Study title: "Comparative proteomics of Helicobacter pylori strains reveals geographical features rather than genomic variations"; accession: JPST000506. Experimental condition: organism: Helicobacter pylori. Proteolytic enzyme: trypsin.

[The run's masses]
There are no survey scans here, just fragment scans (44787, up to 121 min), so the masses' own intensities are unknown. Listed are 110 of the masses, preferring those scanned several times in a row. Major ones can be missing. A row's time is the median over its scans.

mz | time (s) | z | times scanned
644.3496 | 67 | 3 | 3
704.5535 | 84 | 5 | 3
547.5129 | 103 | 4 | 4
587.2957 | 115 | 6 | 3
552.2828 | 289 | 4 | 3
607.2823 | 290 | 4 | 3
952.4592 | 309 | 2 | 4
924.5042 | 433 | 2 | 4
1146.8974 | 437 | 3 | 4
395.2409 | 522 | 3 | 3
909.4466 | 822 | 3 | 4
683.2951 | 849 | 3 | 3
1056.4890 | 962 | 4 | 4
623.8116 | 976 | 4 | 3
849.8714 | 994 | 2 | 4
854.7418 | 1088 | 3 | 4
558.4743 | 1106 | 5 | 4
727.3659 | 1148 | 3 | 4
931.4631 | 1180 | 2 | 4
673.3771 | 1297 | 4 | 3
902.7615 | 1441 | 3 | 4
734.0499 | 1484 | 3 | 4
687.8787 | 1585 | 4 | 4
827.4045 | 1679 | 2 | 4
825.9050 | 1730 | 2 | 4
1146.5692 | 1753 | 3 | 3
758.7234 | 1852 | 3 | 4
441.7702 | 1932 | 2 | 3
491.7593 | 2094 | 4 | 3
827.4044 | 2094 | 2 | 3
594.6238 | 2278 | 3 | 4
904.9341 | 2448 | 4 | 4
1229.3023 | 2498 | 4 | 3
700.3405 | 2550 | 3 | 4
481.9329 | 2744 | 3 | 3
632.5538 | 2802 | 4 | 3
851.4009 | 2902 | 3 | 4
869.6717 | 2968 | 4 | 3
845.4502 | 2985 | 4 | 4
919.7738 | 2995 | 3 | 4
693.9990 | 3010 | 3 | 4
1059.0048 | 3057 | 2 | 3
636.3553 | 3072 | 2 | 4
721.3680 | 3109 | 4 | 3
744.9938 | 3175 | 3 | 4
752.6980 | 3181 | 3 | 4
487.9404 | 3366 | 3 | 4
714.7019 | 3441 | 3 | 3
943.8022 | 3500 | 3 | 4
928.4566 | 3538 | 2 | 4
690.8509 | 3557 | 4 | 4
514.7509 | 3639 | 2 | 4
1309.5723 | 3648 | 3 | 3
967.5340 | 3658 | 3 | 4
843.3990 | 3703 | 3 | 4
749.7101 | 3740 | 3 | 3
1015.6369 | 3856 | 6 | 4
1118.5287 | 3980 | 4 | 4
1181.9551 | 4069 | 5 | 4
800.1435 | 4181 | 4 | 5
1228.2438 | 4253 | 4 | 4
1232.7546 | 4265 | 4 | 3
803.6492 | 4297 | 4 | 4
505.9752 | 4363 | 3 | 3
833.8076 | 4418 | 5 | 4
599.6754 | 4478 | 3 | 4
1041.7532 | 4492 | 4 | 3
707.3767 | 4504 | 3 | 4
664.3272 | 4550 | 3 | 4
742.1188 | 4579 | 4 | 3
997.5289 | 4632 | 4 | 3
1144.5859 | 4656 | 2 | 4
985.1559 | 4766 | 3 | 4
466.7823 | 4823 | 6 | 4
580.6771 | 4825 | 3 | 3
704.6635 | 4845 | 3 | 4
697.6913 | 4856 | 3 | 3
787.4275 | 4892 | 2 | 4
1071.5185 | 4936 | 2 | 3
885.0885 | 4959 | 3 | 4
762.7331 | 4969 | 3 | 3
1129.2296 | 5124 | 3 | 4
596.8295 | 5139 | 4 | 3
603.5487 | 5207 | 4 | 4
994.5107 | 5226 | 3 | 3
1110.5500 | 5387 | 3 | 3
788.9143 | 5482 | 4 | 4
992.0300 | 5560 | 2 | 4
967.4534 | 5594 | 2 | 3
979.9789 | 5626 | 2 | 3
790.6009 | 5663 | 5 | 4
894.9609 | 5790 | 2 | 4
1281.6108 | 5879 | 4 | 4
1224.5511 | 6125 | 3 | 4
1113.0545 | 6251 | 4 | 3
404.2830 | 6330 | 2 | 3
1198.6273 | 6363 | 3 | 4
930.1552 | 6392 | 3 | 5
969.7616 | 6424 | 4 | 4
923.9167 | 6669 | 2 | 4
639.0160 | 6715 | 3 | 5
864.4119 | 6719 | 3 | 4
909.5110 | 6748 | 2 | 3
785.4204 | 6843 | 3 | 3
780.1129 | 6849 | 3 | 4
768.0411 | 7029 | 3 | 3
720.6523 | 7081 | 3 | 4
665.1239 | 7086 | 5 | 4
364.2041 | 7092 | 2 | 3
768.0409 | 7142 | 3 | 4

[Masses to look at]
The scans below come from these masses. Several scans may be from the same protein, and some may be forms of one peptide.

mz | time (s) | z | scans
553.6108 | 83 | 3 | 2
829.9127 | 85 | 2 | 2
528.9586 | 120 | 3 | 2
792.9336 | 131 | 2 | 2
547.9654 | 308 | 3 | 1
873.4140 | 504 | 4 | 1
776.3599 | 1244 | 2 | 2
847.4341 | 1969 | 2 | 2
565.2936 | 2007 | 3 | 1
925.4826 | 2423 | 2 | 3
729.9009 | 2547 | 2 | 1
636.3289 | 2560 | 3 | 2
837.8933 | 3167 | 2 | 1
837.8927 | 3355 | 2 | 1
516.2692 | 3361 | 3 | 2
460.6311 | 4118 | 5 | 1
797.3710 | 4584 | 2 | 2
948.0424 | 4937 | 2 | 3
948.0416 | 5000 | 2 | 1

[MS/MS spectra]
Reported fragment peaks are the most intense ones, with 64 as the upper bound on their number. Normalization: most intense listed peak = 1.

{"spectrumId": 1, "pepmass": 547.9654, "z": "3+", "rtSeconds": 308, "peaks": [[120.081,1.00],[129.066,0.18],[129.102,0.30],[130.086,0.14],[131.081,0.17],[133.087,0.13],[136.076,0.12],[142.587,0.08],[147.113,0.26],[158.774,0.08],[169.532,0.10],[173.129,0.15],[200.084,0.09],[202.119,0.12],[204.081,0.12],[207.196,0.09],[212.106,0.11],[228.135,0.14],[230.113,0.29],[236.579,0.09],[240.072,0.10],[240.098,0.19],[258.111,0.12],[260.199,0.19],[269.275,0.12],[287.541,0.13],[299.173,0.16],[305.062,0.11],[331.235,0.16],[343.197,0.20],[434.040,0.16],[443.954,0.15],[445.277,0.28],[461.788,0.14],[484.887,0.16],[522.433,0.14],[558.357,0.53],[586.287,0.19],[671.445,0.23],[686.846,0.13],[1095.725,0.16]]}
Matched peaks: 147.113 -> y1 +K, 260.199 -> y2 +L, 331.235 -> y3 +A, 445.277 -> y4 +N, 558.357 -> y5 +L, 671.445 -> y6 +I, 230.113 -> b2 +[Carbamidomethyl]-TA, 343.197 -> b3 +L, 586.287 -> b5 +NE, 129.102 -> y1-H2O, 130.086 -> y1-NH3, 212.106 -> b2-H2O, 131.081 -> a1, 202.119 -> a2, 299.173 -> ALN internal
First choice: [Carbamidomethyl]-TALNEQQEILNALK
Probability correct: 0.75
Protein: Chemotaxis protein (HK440_01740, A0AAE7ASB1), if the peptide is right

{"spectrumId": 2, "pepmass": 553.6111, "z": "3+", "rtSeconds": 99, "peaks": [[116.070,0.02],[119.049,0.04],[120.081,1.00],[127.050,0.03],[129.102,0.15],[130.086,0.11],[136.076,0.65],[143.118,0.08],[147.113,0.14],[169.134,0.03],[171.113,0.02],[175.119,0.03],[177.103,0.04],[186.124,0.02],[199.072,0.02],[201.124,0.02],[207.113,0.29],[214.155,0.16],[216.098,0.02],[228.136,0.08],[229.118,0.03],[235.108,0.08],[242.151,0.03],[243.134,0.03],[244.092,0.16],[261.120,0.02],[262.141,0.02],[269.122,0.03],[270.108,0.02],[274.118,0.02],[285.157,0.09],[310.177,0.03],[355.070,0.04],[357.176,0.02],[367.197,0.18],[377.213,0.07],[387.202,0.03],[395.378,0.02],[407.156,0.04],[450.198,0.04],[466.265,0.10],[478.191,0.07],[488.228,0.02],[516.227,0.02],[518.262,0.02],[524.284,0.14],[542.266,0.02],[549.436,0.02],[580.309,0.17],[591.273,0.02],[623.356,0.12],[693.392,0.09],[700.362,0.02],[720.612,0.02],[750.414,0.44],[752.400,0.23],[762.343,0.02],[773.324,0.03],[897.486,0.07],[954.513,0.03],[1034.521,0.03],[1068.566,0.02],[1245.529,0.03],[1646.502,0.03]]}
Matched peaks: 147.113 -> y1 +K, 310.177 -> y2 +Y, 367.197 -> y3 +G, 466.265 -> y4 +V, 580.309 -> y5 +N, 693.392 -> y6 +L, 750.414 -> y7 +G, 897.486 -> y8 +F, 954.513 -> y9 +G, 235.108 -> b2 +YA, 407.156 -> b4 +N[Deamidated]G, 478.191 -> b5 +A, 591.273 -> b6 +L, 762.343 -> b8 +NG, 129.102 -> y1-H2O, 130.086 -> y1-NH3, 207.113 -> a2, 450.198 -> a5, 143.118 -> GL-CO internal, 171.113 -> GL internal, 228.136 -> LN internal, 242.151 -> GAL internal, 244.092 -> AN[Deamidated]G internal, 285.157 -> LNG internal, 357.176 -> N[Deamidated]GAL internal, 120.081 -> immonium F, 136.076 -> immonium Y
First choice: YAN[Deamidated]GALNGFGLNVGYK
Probability correct: 0.95
Protein: Hop family outer membrane protein HopE (hopE, A0A0L0Q522)

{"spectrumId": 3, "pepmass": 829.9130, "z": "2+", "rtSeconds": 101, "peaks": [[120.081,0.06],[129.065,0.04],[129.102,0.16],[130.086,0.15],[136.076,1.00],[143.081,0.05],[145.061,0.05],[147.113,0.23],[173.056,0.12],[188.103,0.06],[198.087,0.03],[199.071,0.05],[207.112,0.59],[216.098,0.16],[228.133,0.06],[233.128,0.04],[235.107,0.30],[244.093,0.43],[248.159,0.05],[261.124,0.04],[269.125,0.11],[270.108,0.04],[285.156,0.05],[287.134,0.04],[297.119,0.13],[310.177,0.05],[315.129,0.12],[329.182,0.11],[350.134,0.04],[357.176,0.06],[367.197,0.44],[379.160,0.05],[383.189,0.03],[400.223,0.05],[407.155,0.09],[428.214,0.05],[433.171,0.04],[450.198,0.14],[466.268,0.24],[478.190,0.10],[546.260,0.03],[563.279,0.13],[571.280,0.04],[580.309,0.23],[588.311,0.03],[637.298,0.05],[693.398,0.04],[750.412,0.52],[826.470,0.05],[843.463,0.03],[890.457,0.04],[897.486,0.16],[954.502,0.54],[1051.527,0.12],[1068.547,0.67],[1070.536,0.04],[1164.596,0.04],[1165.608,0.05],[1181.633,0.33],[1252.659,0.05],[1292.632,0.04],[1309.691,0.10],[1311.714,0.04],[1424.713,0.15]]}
Same neutral mass as scan 2, at another charge and at about the same time. Shared peaks include scan 2's y2, y3, y4, y5, y6, y7, y8 and y9.
Matched peaks: 147.113 -> y1 +K, 310.177 -> y2 +Y, 367.197 -> y3 +G, 466.268 -> y4 +V, 580.309 -> y5 +N, 693.398 -> y6 +L, 750.412 -> y7 +G, 897.486 -> y8 +F, 954.502 -> y9 +G, 1068.547 -> y10 +N, 1181.633 -> y11 +L, 1252.659 -> y12 +A, 1309.691 -> y13 +G, 1424.713 -> y14 +N[Deamidated], 235.107 -> b2 +YA, 350.134 -> b3 +N[Deamidated], 407.155 -> b4 +G, 478.190 -> b5 +A, 1292.632 -> b13, 129.102 -> y1-H2O, 130.086 -> y1-NH3, 563.279 -> y5-NH3, 1051.527 -> y10-NH3, 1164.596 -> y11-NH3, 207.112 -> a2, 379.160 -> a4, 450.198 -> a5, 129.065 -> GA internal, 145.061 -> N[Deamidated]G-CO internal, 173.056 -> N[Deamidated]G internal, 228.133 -> LN internal, 244.093 -> AN[Deamidated]G internal, 285.156 -> LNG internal, 315.129 -> AN[Deamidated]GA internal, 357.176 -> N[Deamidated]GAL internal, 120.081 -> immonium F, 136.076 -> immonium Y, 1165.608 -> y11-NH3 isotope
First choice: YAN[Deamidated]GALNGFGLNVGYK
Probability correct: 0.99
Protein: Hop family outer membrane protein HopE (hopE, A0A0L0Q522)

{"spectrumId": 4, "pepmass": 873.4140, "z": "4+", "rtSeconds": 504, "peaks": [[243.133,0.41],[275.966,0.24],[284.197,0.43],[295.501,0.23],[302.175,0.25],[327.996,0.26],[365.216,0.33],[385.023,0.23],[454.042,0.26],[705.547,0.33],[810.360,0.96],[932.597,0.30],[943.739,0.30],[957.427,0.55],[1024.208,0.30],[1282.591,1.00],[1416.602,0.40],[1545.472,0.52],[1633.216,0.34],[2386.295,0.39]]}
Matched peaks: 365.216 -> y3 +AFK, 810.360 -> y7, 957.427 -> y8 +F, 1282.591 -> y11 +PVE, 284.197 -> b3 +GLI, 243.133 -> IE internal
First choice: GLIESTNAIYAQSASHHIEGEPVEFNSDEAFK
Probability correct: 0.60
Protein: Flagellar hook-associated protein 1 (B0X41_06555, A0AB36KAS1), if the peptide is right

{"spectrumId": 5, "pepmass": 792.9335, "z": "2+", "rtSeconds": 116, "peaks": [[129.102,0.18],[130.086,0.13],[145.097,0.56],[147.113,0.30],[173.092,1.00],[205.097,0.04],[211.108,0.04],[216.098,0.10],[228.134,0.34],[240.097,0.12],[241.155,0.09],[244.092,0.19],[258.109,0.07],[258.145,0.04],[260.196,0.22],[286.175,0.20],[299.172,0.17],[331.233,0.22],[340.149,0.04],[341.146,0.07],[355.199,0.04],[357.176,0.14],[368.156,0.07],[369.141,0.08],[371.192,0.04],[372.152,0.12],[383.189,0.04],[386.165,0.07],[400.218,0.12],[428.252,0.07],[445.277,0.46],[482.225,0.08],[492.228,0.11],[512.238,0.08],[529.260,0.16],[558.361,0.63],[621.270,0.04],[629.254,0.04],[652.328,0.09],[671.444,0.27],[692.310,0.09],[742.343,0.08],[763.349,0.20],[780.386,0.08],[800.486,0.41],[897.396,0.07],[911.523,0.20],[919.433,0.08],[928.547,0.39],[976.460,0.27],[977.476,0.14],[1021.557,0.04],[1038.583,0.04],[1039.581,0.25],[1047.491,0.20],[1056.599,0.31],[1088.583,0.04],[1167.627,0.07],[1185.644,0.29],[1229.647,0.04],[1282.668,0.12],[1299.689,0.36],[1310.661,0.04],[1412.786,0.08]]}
Matched peaks: 147.113 -> y1 +K, 260.196 -> y2 +L, 331.233 -> y3 +A, 445.277 -> y4 +N, 558.361 -> y5 +L, 671.444 -> y6 +I, 800.486 -> y7 +E, 928.547 -> y8 +Q, 1056.599 -> y9 +Q, 1185.644 -> y10 +E, 1299.689 -> y11 +N, 173.092 -> b2 +TA, 286.175 -> b3 +L, 400.218 -> b4 +N, 529.260 -> b5 +E, 129.102 -> y1-H2O, 130.086 -> y1-NH3, 428.252 -> y4-NH3, 911.523 -> y8-NH3, 1038.583 -> y9-H2O, 1039.581 -> y9-NH3, 1167.627 -> y10-H2O, 1282.668 -> y11-NH3, 383.189 -> b4-NH3, 512.238 -> b5-NH3, 897.396 -> b8-NH3, 145.097 -> a2, 216.098 -> NE-CO internal, 228.134 -> LN internal, 240.097 -> EQ-H2O internal, 244.092 -> NE internal, 258.109 -> EQ internal, 299.172 -> ALN internal, 357.176 -> LNE internal, 368.156 -> EQQ-H2O internal, 371.192 -> QEI internal, 372.152 -> NEQ internal, 386.165 -> EQQ internal
First choice: TALNEQQEILNALK
Probability correct: 0.99
Protein: Chemotaxis protein (HK440_01740, A0AAE7ASB1)

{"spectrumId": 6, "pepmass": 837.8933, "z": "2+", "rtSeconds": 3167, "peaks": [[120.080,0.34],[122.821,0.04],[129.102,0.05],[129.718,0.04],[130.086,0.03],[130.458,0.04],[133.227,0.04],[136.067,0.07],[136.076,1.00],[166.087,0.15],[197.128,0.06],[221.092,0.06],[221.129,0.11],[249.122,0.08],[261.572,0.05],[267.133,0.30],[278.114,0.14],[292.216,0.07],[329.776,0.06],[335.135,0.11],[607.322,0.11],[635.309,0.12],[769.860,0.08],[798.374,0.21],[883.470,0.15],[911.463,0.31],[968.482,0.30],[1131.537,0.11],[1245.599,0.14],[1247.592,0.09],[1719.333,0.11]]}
Matched peaks: 166.087 -> y1 +F, 267.133 -> y2 +T, 635.309 -> b5, 798.374 -> b6 +Y, 911.463 -> b7 +L, 968.482 -> b8 +G, 1131.537 -> b9 +Y, 1245.599 -> b10 +N, 249.122 -> y2-H2O, 607.322 -> a5, 883.470 -> a7, 221.092 -> GY internal, 278.114 -> YN internal, 335.135 -> GYN internal, 120.080 -> immonium F, 136.076 -> immonium Y
First choice: RDYSLYLGYNYTF
Probability correct: 0.99
Protein: Hop family outer membrane protein HopE (hopE, A0A0L0Q522)

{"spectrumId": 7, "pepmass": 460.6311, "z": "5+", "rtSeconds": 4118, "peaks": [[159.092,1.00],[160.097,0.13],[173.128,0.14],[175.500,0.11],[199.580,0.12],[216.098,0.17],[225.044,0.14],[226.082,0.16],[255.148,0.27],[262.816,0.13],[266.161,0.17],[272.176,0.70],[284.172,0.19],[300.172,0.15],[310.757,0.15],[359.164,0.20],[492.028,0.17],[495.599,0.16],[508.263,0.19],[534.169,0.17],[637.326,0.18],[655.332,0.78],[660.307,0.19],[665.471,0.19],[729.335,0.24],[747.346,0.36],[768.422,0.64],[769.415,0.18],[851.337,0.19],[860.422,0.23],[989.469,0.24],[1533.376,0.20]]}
Matched peaks: 284.172 -> y2 +HK, 508.263 -> y4 +SH, 655.332 -> y5 +F, 768.422 -> y6 +L, 359.164 -> b3 +DSR, 660.307 -> b6 +PFG, 747.346 -> b7 +S, 860.422 -> b8 +L, 989.469 -> b9 +E, 266.161 -> y2-H2O, 637.326 -> y5-H2O, 729.335 -> b7-H2O, 272.176 -> LW-CO internal, 300.172 -> LW internal, 159.092 -> immonium W, 160.097 -> immonium W isotope, 769.415 -> y6 isotope
First choice: DSRPFGSLENELWLFSHHK
Probability correct: 0.99
Protein: Coenzyme A biosynthesis bifunctional protein CoaBC (coaBC, A0AAE7P8Q2)

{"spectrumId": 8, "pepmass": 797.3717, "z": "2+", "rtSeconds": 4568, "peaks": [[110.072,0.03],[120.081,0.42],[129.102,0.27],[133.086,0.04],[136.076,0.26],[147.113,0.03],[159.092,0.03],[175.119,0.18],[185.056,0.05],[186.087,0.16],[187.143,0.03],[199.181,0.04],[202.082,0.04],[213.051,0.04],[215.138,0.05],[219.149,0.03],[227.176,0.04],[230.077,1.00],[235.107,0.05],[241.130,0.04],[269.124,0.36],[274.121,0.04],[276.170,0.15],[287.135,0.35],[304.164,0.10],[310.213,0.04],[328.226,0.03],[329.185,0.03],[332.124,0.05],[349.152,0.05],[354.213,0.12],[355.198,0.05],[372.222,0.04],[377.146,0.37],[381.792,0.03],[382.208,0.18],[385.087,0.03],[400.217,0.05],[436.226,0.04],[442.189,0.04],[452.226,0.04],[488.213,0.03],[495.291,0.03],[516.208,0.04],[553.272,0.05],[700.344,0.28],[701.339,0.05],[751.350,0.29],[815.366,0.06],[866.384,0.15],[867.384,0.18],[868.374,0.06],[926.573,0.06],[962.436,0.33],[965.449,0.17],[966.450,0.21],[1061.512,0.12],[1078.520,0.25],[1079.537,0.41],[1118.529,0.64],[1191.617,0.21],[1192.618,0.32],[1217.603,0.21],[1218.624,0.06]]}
Matched peaks: 175.119 -> y1 +R, 452.226 -> y3 +YN, 553.272 -> y4 +T, 700.344 -> y5 +F, 815.366 -> y6 +D, 962.436 -> y7 +F, 1061.512 -> y8 +V, 1118.529 -> y9 +G, 1217.603 -> y10 +V, 230.077 -> b2 +DN, 377.146 -> b3 +F, 213.051 -> b2-NH3, 516.208 -> b5-NH3, 202.082 -> a2, 349.152 -> a3, 304.164 -> FVG internal, 120.081 -> immonium F, 136.076 -> immonium Y, 701.339 -> y5 isotope, 1218.624 -> y10 isotope
First choice: DNFVGVFDFTYNR
Probability correct: 0.99
Protein: DUF2156 domain-containing protein (F7218_00945, A0A7K1NZ27)

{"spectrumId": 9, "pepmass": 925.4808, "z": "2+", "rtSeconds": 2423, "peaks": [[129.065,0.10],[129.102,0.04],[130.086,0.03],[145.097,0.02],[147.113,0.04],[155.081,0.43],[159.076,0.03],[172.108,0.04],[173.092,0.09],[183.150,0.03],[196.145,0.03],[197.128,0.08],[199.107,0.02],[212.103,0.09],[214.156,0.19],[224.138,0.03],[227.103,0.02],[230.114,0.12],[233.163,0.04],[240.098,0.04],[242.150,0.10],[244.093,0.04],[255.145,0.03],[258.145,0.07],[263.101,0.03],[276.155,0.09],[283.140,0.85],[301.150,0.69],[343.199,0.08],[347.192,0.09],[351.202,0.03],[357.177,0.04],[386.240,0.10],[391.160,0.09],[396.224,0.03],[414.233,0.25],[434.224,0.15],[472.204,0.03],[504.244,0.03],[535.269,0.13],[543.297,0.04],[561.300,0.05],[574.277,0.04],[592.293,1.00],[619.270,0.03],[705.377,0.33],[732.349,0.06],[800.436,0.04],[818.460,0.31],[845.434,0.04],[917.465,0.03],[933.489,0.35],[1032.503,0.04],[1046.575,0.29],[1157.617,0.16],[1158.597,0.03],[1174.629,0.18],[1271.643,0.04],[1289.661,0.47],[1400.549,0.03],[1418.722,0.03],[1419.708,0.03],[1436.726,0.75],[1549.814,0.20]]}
Matched peaks: 147.113 -> y1 +K, 276.155 -> y2 +E, 347.192 -> y3 +A, 434.224 -> y4 +S, 535.269 -> y5 +T, 592.293 -> y6 +G, 705.377 -> y7 +I, 818.460 -> y8 +L, 933.489 -> y9 +D, 1046.575 -> y10 +L, 1174.629 -> y11 +Q, 1289.661 -> y12 +D, 1436.726 -> y13 +F, 1549.814 -> y14 +I, 173.092 -> b2 +AT, 301.150 -> b3 +Q, 414.233 -> b4 +I, 561.300 -> b5 +F, 917.465 -> b8 +DQL, 1032.503 -> b9 +D, 129.102 -> y1-H2O, 130.086 -> y1-NH3, 258.145 -> y2-H2O, 574.277 -> y6-H2O, 1271.643 -> y12-H2O, 1418.722 -> y13-H2O, 1419.708 -> y13-NH3, 155.081 -> b2-H2O, 283.140 -> b3-H2O, 396.224 -> b4-H2O, 543.297 -> b5-H2O, 145.097 -> a2, 386.240 -> a4, 159.076 -> GT internal, 212.103 -> TQ-H2O internal, 214.156 -> QI-CO internal, 230.114 -> TQ internal, 242.150 -> QI internal, 244.093 -> DQ internal, 263.101 -> FD internal, 343.199 -> TQI internal, 357.177 -> DQL internal, 391.160 -> FDQ internal, 472.204 -> DQLD internal, 504.244 -> QIFD internal
First choice: ATQIFDQLDLIGTSAEK
Probability correct: 0.99
Protein: Chemotaxis protein (HK440_01740, A0AAE7ASB1)

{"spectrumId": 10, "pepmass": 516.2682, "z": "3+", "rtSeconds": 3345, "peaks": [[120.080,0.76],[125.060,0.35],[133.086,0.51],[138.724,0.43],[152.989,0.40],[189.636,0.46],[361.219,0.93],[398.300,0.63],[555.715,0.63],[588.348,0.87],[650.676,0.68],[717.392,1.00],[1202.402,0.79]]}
Matched peaks: 361.219 -> y3 +VSR, 588.348 -> y5 +NL, 717.392 -> y6 +E
First choice: TNEIQIMENLVSR
Probability correct: 0.90
Protein: HP848-like protein (hsdS, Q8RTM0)

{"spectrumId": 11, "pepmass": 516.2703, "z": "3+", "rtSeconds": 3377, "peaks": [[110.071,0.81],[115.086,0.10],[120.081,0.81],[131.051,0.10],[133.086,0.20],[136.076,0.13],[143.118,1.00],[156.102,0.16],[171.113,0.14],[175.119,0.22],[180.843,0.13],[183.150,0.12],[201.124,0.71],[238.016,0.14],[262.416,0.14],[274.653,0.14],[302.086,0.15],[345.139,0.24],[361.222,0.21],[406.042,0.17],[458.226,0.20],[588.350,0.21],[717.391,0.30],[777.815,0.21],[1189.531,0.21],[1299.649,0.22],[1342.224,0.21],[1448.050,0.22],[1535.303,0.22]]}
The same precursor as scan 10. Shared peaks include scan 10's y3, y5 and y6.
Matched peaks: 175.119 -> y1 +R, 361.222 -> y3 +VS, 588.350 -> y5 +NL, 717.391 -> y6 +E, 345.139 -> b3 +TNE, 458.226 -> b4 +I
First choice: TNEIQIMENLVSR
Probability correct: 0.99
Protein: HP848-like protein (hsdS, Q8RTM0)

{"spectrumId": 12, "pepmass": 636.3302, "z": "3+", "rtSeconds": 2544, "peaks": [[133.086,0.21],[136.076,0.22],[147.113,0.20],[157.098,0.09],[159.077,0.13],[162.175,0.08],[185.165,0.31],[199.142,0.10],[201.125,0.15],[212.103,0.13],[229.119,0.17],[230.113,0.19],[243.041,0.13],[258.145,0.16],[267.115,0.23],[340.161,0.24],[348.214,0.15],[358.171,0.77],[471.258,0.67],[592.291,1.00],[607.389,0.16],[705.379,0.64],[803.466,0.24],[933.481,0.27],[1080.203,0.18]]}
Matched peaks: 147.113 -> y1 +K, 592.291 -> y6, 705.379 -> y7 +I, 933.481 -> y9 +DL, 230.113 -> b2 +[Carbamidomethyl]-AT, 358.171 -> b3 +Q, 471.258 -> b4 +I, 258.145 -> y2-H2O, 212.103 -> b2-H2O, 340.161 -> b3-H2O, 159.077 -> GT internal, 201.125 -> LD-CO internal, 229.119 -> LD internal
First choice: [Carbamidomethyl]-ATQIFDQLDLIGTSAEK
Probability correct: 0.40
Protein: Chemotaxis protein (HK440_01740, A0AAE7ASB1), if the peptide is right

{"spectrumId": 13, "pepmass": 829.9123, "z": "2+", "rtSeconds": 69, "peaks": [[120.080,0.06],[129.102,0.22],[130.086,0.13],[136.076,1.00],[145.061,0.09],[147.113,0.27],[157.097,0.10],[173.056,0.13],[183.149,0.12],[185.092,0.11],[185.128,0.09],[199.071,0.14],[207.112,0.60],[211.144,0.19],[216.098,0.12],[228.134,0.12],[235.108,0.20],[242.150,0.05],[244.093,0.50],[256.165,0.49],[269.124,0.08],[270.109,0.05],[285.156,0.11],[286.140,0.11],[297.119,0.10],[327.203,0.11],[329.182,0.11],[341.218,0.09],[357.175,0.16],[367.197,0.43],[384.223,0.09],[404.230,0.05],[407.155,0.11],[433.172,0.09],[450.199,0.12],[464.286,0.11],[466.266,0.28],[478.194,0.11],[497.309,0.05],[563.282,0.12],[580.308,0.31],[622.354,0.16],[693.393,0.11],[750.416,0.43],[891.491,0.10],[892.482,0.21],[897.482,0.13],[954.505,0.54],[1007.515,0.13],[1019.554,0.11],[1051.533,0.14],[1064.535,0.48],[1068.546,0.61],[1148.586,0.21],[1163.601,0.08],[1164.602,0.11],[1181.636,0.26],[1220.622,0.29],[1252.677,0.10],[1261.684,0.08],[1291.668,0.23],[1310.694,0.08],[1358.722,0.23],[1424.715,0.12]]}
The same precursor as scan 3. The peaks in common include scan 3's y6, y7, y8, y9, y10, y11, y12 and y14.
Matched peaks: 147.113 -> y1 +K, 367.197 -> y3 +GY, 466.266 -> y4 +V, 580.308 -> y5 +N, 693.393 -> y6 +L, 750.416 -> y7 +G, 897.482 -> y8 +F, 954.505 -> y9 +G, 1068.546 -> y10 +N, 1181.636 -> y11 +L, 1252.677 -> y12 +A, 1424.715 -> y14 +N[Deamidated]G, 235.108 -> b2 +YA, 407.155 -> b4 +N[Deamidated]G, 478.194 -> b5 +A, 129.102 -> y1-H2O, 130.086 -> y1-NH3, 563.282 -> y5-NH3, 1164.602 -> y11-NH3, 207.112 -> a2, 450.199 -> a5, 145.061 -> N[Deamidated]G-CO internal, 157.097 -> VG internal, 173.056 -> N[Deamidated]G internal, 185.128 -> AL internal, 228.134 -> LN internal, 242.150 -> GAL internal, 244.093 -> AN[Deamidated]G internal, 285.156 -> LNG internal, 327.203 -> LNV internal, 357.175 -> N[Deamidated]GAL internal, 384.223 -> GLNV internal, 120.080 -> immonium F, 136.076 -> immonium Y
First choice: YAN[Deamidated]GALNGFGLNVGYK
Probability correct: 0.95
Protein: Hop family outer membrane protein HopE (hopE, A0A0L0Q522)

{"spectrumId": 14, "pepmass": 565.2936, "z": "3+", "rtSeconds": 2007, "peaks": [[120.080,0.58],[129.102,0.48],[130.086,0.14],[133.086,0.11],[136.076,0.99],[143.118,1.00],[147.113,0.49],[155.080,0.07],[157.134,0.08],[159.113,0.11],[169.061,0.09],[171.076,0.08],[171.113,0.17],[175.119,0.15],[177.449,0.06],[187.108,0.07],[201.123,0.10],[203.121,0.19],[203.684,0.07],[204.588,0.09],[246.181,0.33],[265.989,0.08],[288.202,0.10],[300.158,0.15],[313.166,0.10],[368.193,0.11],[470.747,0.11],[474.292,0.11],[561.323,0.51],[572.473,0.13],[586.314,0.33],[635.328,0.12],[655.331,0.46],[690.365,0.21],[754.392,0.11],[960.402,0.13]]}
Matched peaks: 147.113 -> y1 +K, 246.181 -> y2 +V, 474.292 -> y4 +LD, 561.323 -> y5 +S, 690.365 -> y6 +E, 171.113 -> b2 +GI, 129.102 -> y1-H2O, 130.086 -> y1-NH3, 368.193 -> b4-H2O, 143.118 -> a2, 159.113 -> SV-CO internal, 187.108 -> SV internal, 201.123 -> SL internal, 136.076 -> immonium Y
First choice: GIQSVLENYESLDVK
Probability correct: 0.90
Protein: DUF2156 domain-containing protein (F7218_00945, A0A7K1NZ27)

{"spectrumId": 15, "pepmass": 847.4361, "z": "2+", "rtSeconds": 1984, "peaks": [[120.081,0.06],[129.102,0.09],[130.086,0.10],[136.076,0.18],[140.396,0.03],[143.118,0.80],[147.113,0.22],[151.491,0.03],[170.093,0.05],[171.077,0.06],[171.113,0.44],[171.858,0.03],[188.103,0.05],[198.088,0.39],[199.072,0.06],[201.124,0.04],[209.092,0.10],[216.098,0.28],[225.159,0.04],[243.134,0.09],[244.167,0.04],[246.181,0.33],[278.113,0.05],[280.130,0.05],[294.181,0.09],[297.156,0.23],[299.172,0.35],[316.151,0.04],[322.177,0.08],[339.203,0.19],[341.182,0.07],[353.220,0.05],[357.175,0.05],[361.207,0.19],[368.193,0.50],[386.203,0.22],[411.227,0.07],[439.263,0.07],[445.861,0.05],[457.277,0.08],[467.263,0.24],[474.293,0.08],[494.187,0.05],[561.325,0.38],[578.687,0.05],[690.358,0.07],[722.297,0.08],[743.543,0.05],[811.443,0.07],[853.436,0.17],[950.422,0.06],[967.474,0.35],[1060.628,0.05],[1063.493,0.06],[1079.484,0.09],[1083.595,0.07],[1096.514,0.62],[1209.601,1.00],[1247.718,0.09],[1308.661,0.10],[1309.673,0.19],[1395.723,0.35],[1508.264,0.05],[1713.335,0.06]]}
Same neutral mass as scan 14, at another charge and at about the same time. The peaks in common include that scan's b2, y1, y2, y4, y5 and y6.
Matched peaks: 147.113 -> y1 +K, 246.181 -> y2 +V, 361.207 -> y3 +D, 474.293 -> y4 +L, 561.325 -> y5 +S, 690.358 -> y6 +E, 853.436 -> y7 +Y, 967.474 -> y8 +N, 1096.514 -> y9 +E, 1209.601 -> y10 +L, 1308.661 -> y11 +V, 171.113 -> b2 +GI, 299.172 -> b3 +Q, 386.203 -> b4 +S, 129.102 -> y1-H2O, 130.086 -> y1-NH3, 1079.484 -> y9-NH3, 368.193 -> b4-H2O, 467.263 -> b5-H2O, 143.118 -> a2, 188.103 -> QS-CO internal, 198.088 -> QS-H2O internal, 201.124 -> SL internal, 216.098 -> QS internal, 243.134 -> LE internal, 278.113 -> NY internal, 316.151 -> SLD internal, 357.175 -> LEN internal, 494.187 -> NYES internal, 136.076 -> immonium Y
First choice: GIQSVLENYESLDVK
Probability correct: 0.99
Protein: DUF2156 domain-containing protein (F7218_00945, A0A7K1NZ27)

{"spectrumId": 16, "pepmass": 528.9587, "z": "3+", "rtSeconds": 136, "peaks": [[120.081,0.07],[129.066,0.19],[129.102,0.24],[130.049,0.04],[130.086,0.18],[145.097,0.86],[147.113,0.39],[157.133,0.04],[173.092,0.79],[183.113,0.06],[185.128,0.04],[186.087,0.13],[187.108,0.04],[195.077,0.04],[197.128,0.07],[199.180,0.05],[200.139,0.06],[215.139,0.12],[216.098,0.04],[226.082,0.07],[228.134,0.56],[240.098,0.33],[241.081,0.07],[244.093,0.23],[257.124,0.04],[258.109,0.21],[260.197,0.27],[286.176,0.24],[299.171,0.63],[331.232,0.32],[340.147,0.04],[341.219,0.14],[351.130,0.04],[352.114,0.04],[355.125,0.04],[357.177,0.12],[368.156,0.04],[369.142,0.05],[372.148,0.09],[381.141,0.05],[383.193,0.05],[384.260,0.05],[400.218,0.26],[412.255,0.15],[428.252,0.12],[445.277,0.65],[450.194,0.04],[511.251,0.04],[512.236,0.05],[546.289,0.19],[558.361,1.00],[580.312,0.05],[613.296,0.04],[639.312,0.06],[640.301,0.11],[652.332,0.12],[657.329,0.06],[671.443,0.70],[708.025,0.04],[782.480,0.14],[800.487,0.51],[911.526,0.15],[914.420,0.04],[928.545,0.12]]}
The same neutral mass as scan 5, in a different charge state and at about the same time. The peaks in common include that scan's y1, y2, y3, y4, y5, y6, y7 and y8.
Matched peaks: 147.113 -> y1 +K, 260.197 -> y2 +L, 331.232 -> y3 +A, 445.277 -> y4 +N, 558.361 -> y5 +L, 671.443 -> y6 +I, 800.487 -> y7 +E, 928.545 -> y8 +Q, 173.092 -> b2 +TA, 286.176 -> b3 +L, 400.218 -> b4 +N, 914.420 -> b8, 129.102 -> y1-H2O, 130.086 -> y1-NH3, 428.252 -> y4-NH3, 782.480 -> y7-H2O, 911.526 -> y8-NH3, 383.193 -> b4-NH3, 511.251 -> b5-H2O, 512.236 -> b5-NH3, 639.312 -> b6-H2O, 145.097 -> a2, 157.133 -> AL-CO internal, 185.128 -> AL internal, 186.087 -> NA internal, 200.139 -> LN-CO internal, 216.098 -> NE-CO internal, 226.082 -> NE-H2O internal, 228.134 -> LN internal, 240.098 -> EQ-H2O internal, 244.093 -> NE internal, 257.124 -> QQ internal, 258.109 -> EQ internal, 299.171 -> ALN internal, 341.219 -> ILN internal, 357.177 -> LNE internal, 372.148 -> NEQ internal, 412.255 -> ILNA internal
First choice: TALNEQQEILNALK
Probability correct: 0.99
Protein: Chemotaxis protein (HK440_01740, A0AAE7ASB1)

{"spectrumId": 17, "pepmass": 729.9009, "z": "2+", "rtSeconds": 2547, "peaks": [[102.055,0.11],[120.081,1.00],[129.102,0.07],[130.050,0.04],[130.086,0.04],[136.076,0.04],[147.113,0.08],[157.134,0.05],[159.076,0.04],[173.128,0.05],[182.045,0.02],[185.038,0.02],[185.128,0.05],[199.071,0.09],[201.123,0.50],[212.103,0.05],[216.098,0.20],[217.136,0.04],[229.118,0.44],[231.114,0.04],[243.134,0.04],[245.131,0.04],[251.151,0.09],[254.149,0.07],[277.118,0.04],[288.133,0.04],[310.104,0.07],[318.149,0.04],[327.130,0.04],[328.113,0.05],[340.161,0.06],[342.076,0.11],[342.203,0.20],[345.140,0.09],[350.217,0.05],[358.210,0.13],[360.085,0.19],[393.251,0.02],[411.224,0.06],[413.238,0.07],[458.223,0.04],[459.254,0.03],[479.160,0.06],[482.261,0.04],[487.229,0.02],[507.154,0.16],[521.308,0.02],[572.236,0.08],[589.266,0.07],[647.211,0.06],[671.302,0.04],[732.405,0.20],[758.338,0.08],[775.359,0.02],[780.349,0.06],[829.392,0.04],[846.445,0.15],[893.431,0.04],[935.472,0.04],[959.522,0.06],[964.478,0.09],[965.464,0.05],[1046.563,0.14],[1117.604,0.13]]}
Matched peaks: 147.113 -> y1 +K, 393.251 -> y3 +FV, 521.308 -> y4 +Q, 732.405 -> y6 +PN, 846.445 -> y7 +N, 959.522 -> y8 +I, 1046.563 -> y9 +S, 1117.604 -> y10 +A, 229.118 -> b2 +DL, 342.203 -> b3 +L, 413.238 -> b4 +A, 129.102 -> y1-H2O, 130.086 -> y1-NH3, 482.261 -> b5-H2O, 201.123 -> a2, 157.134 -> LA-CO internal, 159.076 -> AS internal, 185.128 -> LA internal, 212.103 -> NP internal, 340.161 -> PNQ internal, 487.229 -> PNQF internal, 120.081 -> immonium F
First choice: DLLASINPNQFVK
Probability correct: 0.99
Protein: Coenzyme A biosynthesis bifunctional protein CoaBC (coaBC, A0AAE7P8Q2)

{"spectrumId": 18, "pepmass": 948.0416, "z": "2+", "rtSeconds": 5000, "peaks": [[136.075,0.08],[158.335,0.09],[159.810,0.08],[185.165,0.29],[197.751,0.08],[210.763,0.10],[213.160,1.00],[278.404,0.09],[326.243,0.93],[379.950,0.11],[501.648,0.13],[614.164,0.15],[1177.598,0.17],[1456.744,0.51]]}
Matched peaks: 1456.744 -> y13, 213.160 -> b2 +VL, 326.243 -> b3 +L, 185.165 -> a2
First choice: VLLIPTDEELEIAIQAK
Probability correct: 0.40
Runners-up: VLLIPTDEELEIALQAK (prob. 0.15)
Protein: Phosphate acetyltransferase (pta, A0AAE7PEX6), if the peptide is right

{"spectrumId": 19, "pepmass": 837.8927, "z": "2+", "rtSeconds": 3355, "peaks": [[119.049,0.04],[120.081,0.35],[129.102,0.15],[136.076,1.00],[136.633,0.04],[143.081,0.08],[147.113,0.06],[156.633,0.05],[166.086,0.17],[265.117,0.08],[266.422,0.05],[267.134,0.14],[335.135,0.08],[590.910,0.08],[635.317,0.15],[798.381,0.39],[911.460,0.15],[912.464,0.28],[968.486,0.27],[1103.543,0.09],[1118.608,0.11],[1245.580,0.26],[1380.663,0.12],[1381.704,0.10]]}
Same precursor as scan 6, but 3 min later. The peaks in common include that scan's b5, b6, b7, b8, b10, y1 and y2.
Matched peaks: 166.086 -> y1 +F, 267.134 -> y2 +T, 635.317 -> b5, 798.381 -> b6 +Y, 911.460 -> b7 +L, 968.486 -> b8 +G, 1245.580 -> b10 +YN, 265.117 -> YT internal, 335.135 -> GYN internal, 120.081 -> immonium F, 136.076 -> immonium Y
First choice: RDYSLYLGYNYTF
Probability correct: 0.99
Protein: Hop family outer membrane protein HopE (hopE, A0A0L0Q522)

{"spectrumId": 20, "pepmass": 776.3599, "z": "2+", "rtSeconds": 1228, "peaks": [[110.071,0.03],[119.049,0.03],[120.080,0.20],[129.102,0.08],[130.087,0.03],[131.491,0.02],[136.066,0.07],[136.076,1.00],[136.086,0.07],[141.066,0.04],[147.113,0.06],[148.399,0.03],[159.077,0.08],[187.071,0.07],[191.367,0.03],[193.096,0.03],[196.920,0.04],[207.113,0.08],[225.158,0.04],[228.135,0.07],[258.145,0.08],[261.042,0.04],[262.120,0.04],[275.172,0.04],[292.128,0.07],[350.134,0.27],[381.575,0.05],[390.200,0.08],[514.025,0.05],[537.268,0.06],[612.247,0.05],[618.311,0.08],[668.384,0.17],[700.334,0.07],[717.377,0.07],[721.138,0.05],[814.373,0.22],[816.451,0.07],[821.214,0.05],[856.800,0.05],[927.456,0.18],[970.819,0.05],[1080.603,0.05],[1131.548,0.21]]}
Matched peaks: 147.113 -> y1 +K, 390.200 -> y3 +NE, 537.268 -> y4 +F, 700.334 -> y5 +Y, 814.373 -> y6 +N, 927.456 -> y7 +I, 1131.548 -> y9 +GF, 187.071 -> b2 +GE, 350.134 -> b3 +Y, 129.102 -> y1-H2O, 130.087 -> y1-NH3, 258.145 -> y2-H2O, 159.077 -> a2, 228.135 -> IN internal, 262.120 -> FN internal, 292.128 -> YAG internal, 120.080 -> immonium F, 136.076 -> immonium Y
First choice: GEYAGFINYFNEK
Probability correct: 0.99
Protein: HP848-like protein (hsdS, Q8RTM0)

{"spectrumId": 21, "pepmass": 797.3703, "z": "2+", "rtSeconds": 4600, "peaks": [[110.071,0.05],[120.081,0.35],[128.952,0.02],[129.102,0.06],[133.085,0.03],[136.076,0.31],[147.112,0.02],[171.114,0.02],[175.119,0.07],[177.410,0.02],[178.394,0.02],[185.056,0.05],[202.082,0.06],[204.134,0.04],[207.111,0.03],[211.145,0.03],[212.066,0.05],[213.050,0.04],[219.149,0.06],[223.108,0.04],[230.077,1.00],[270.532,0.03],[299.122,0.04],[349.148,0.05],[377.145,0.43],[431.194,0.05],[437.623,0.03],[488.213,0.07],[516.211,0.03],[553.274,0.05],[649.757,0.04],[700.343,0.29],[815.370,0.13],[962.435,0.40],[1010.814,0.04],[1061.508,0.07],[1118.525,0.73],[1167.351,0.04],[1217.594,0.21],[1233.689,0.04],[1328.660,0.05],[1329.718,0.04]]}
Same precursor as scan 8. Shared peaks include that scan's y1, y4, y5, y6, y7, y8, y9 and y10.
Matched peaks: 175.119 -> y1 +R, 553.274 -> y4 +TYN, 700.343 -> y5 +F, 815.370 -> y6 +D, 962.435 -> y7 +F, 1061.508 -> y8 +V, 1118.525 -> y9 +G, 1217.594 -> y10 +V, 230.077 -> b2 +DN, 377.145 -> b3 +F, 212.066 -> b2-H2O, 213.050 -> b2-NH3, 516.211 -> b5-NH3, 202.082 -> a2, 349.148 -> a3, 120.081 -> immonium F, 136.076 -> immonium Y
First choice: DNFVGVFDFTYNR
Probability correct: 0.99
Protein: DUF2156 domain-containing protein (F7218_00945, A0A7K1NZ27)

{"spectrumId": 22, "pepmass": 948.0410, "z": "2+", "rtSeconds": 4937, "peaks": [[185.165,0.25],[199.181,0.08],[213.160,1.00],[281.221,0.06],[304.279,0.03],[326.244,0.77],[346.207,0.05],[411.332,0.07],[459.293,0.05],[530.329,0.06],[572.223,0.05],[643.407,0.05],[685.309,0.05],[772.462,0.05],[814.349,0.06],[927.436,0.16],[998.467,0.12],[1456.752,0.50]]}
Matched peaks: 346.207 -> y3 +QAK, 459.293 -> y4 +I, 530.329 -> y5 +A, 643.407 -> y6 +I, 772.462 -> y7 +E, 1456.752 -> y13, 213.160 -> b2 +VL, 326.244 -> b3 +L, 185.165 -> a2, 572.223 -> PTDEE internal, 685.309 -> PTDEEL internal
First choice: VLLIPTDEELEIAIQAK
Probability correct: 0.70
Runners-up: VLLIPTDEELEIALQAK (prob. 0.30)
Protein: Phosphate acetyltransferase (pta, A0AAE7PEX6)

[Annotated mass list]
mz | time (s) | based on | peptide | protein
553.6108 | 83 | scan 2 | YAN[Deamidated]GALNGFGLNVGYK | hopE
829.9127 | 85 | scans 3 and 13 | YAN[Deamidated]GALNGFGLNVGYK | hopE
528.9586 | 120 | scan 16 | TALNEQQEILNALK | Chemotaxis protein (A0AAE7ASB1)
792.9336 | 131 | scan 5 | TALNEQQEILNALK | Chemotaxis protein (A0AAE7ASB1)
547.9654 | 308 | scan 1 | [Carbamidomethyl]-TALNEQQEILNALK (uncertain) | Chemotaxis protein (A0AAE7ASB1), if the peptide is right
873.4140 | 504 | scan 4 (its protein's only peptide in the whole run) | GLIESTNAIYAQSASHHIEGEPVEFNSDEAFK (uncertain) | Flagellar hook-associated protein 1 (A0AB36KAS1), if the peptide is right (rests on one peptide)
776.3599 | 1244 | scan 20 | GEYAGFINYFNEK | hsdS
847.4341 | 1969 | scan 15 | GIQSVLENYESLDVK | DUF2156 domain-containing protein (A0A7K1NZ27)
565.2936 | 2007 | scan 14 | GIQSVLENYESLDVK | DUF2156 domain-containing protein (A0A7K1NZ27)
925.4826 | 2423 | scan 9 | ATQIFDQLDLIGTSAEK | Chemotaxis protein (A0AAE7ASB1)
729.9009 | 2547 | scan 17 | DLLASINPNQFVK | coaBC
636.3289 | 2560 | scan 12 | [Carbamidomethyl]-ATQIFDQLDLIGTSAEK (only a guess) | Chemotaxis protein (A0AAE7ASB1), if the peptide is right
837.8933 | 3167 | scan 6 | RDYSLYLGYNYTF | hopE
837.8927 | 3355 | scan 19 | RDYSLYLGYNYTF | hopE
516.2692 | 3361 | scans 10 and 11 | TNEIQIMENLVSR | hsdS
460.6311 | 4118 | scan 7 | DSRPFGSLENELWLFSHHK | coaBC
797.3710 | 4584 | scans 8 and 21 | DNFVGVFDFTYNR | DUF2156 domain-containing protein (A0A7K1NZ27)
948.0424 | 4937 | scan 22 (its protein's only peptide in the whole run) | VLLIPTDEELEIAIQAK (I or L uncertain) | pta (rests on one peptide)
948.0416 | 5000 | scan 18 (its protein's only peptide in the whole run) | VLLIPTDEELEIAIQAK (only a guess) | pta, if the peptide is right (rests on one peptide)

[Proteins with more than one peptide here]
- Scans 2, 3, 6, 13 and 19: 2 peptides of Hop family outer membrane protein HopE (hopE, A0A0L0Q522). These scans cover residues 80-95 and 261-273 of its 273 residues.
- Scans 5, 9 and 16: 2 peptides of Chemotaxis protein (HK440_01740, A0AAE7ASB1). These scans cover residues 88-104 and 138-151 of its 239 residues. Scans 1 and 12 may belong here too.
- Scans 7 and 17: 2 peptides of Coenzyme A biosynthesis bifunctional protein CoaBC (coaBC, A0AAE7P8Q2). These scans cover residues 330-342 and 382-400 of its 425 residues.
- Scans 8, 14, 15 and 21: 2 peptides of DUF2156 domain-containing protein (F7218_00945, A0A7K1NZ27). These scans cover residues 100-112 and 186-200 of its 290 residues.
- Scans 10, 11 and 20: 2 peptides of HP848-like protein (hsdS, Q8RTM0). These scans cover residues 306-318 and 347-359 of its 436 residues.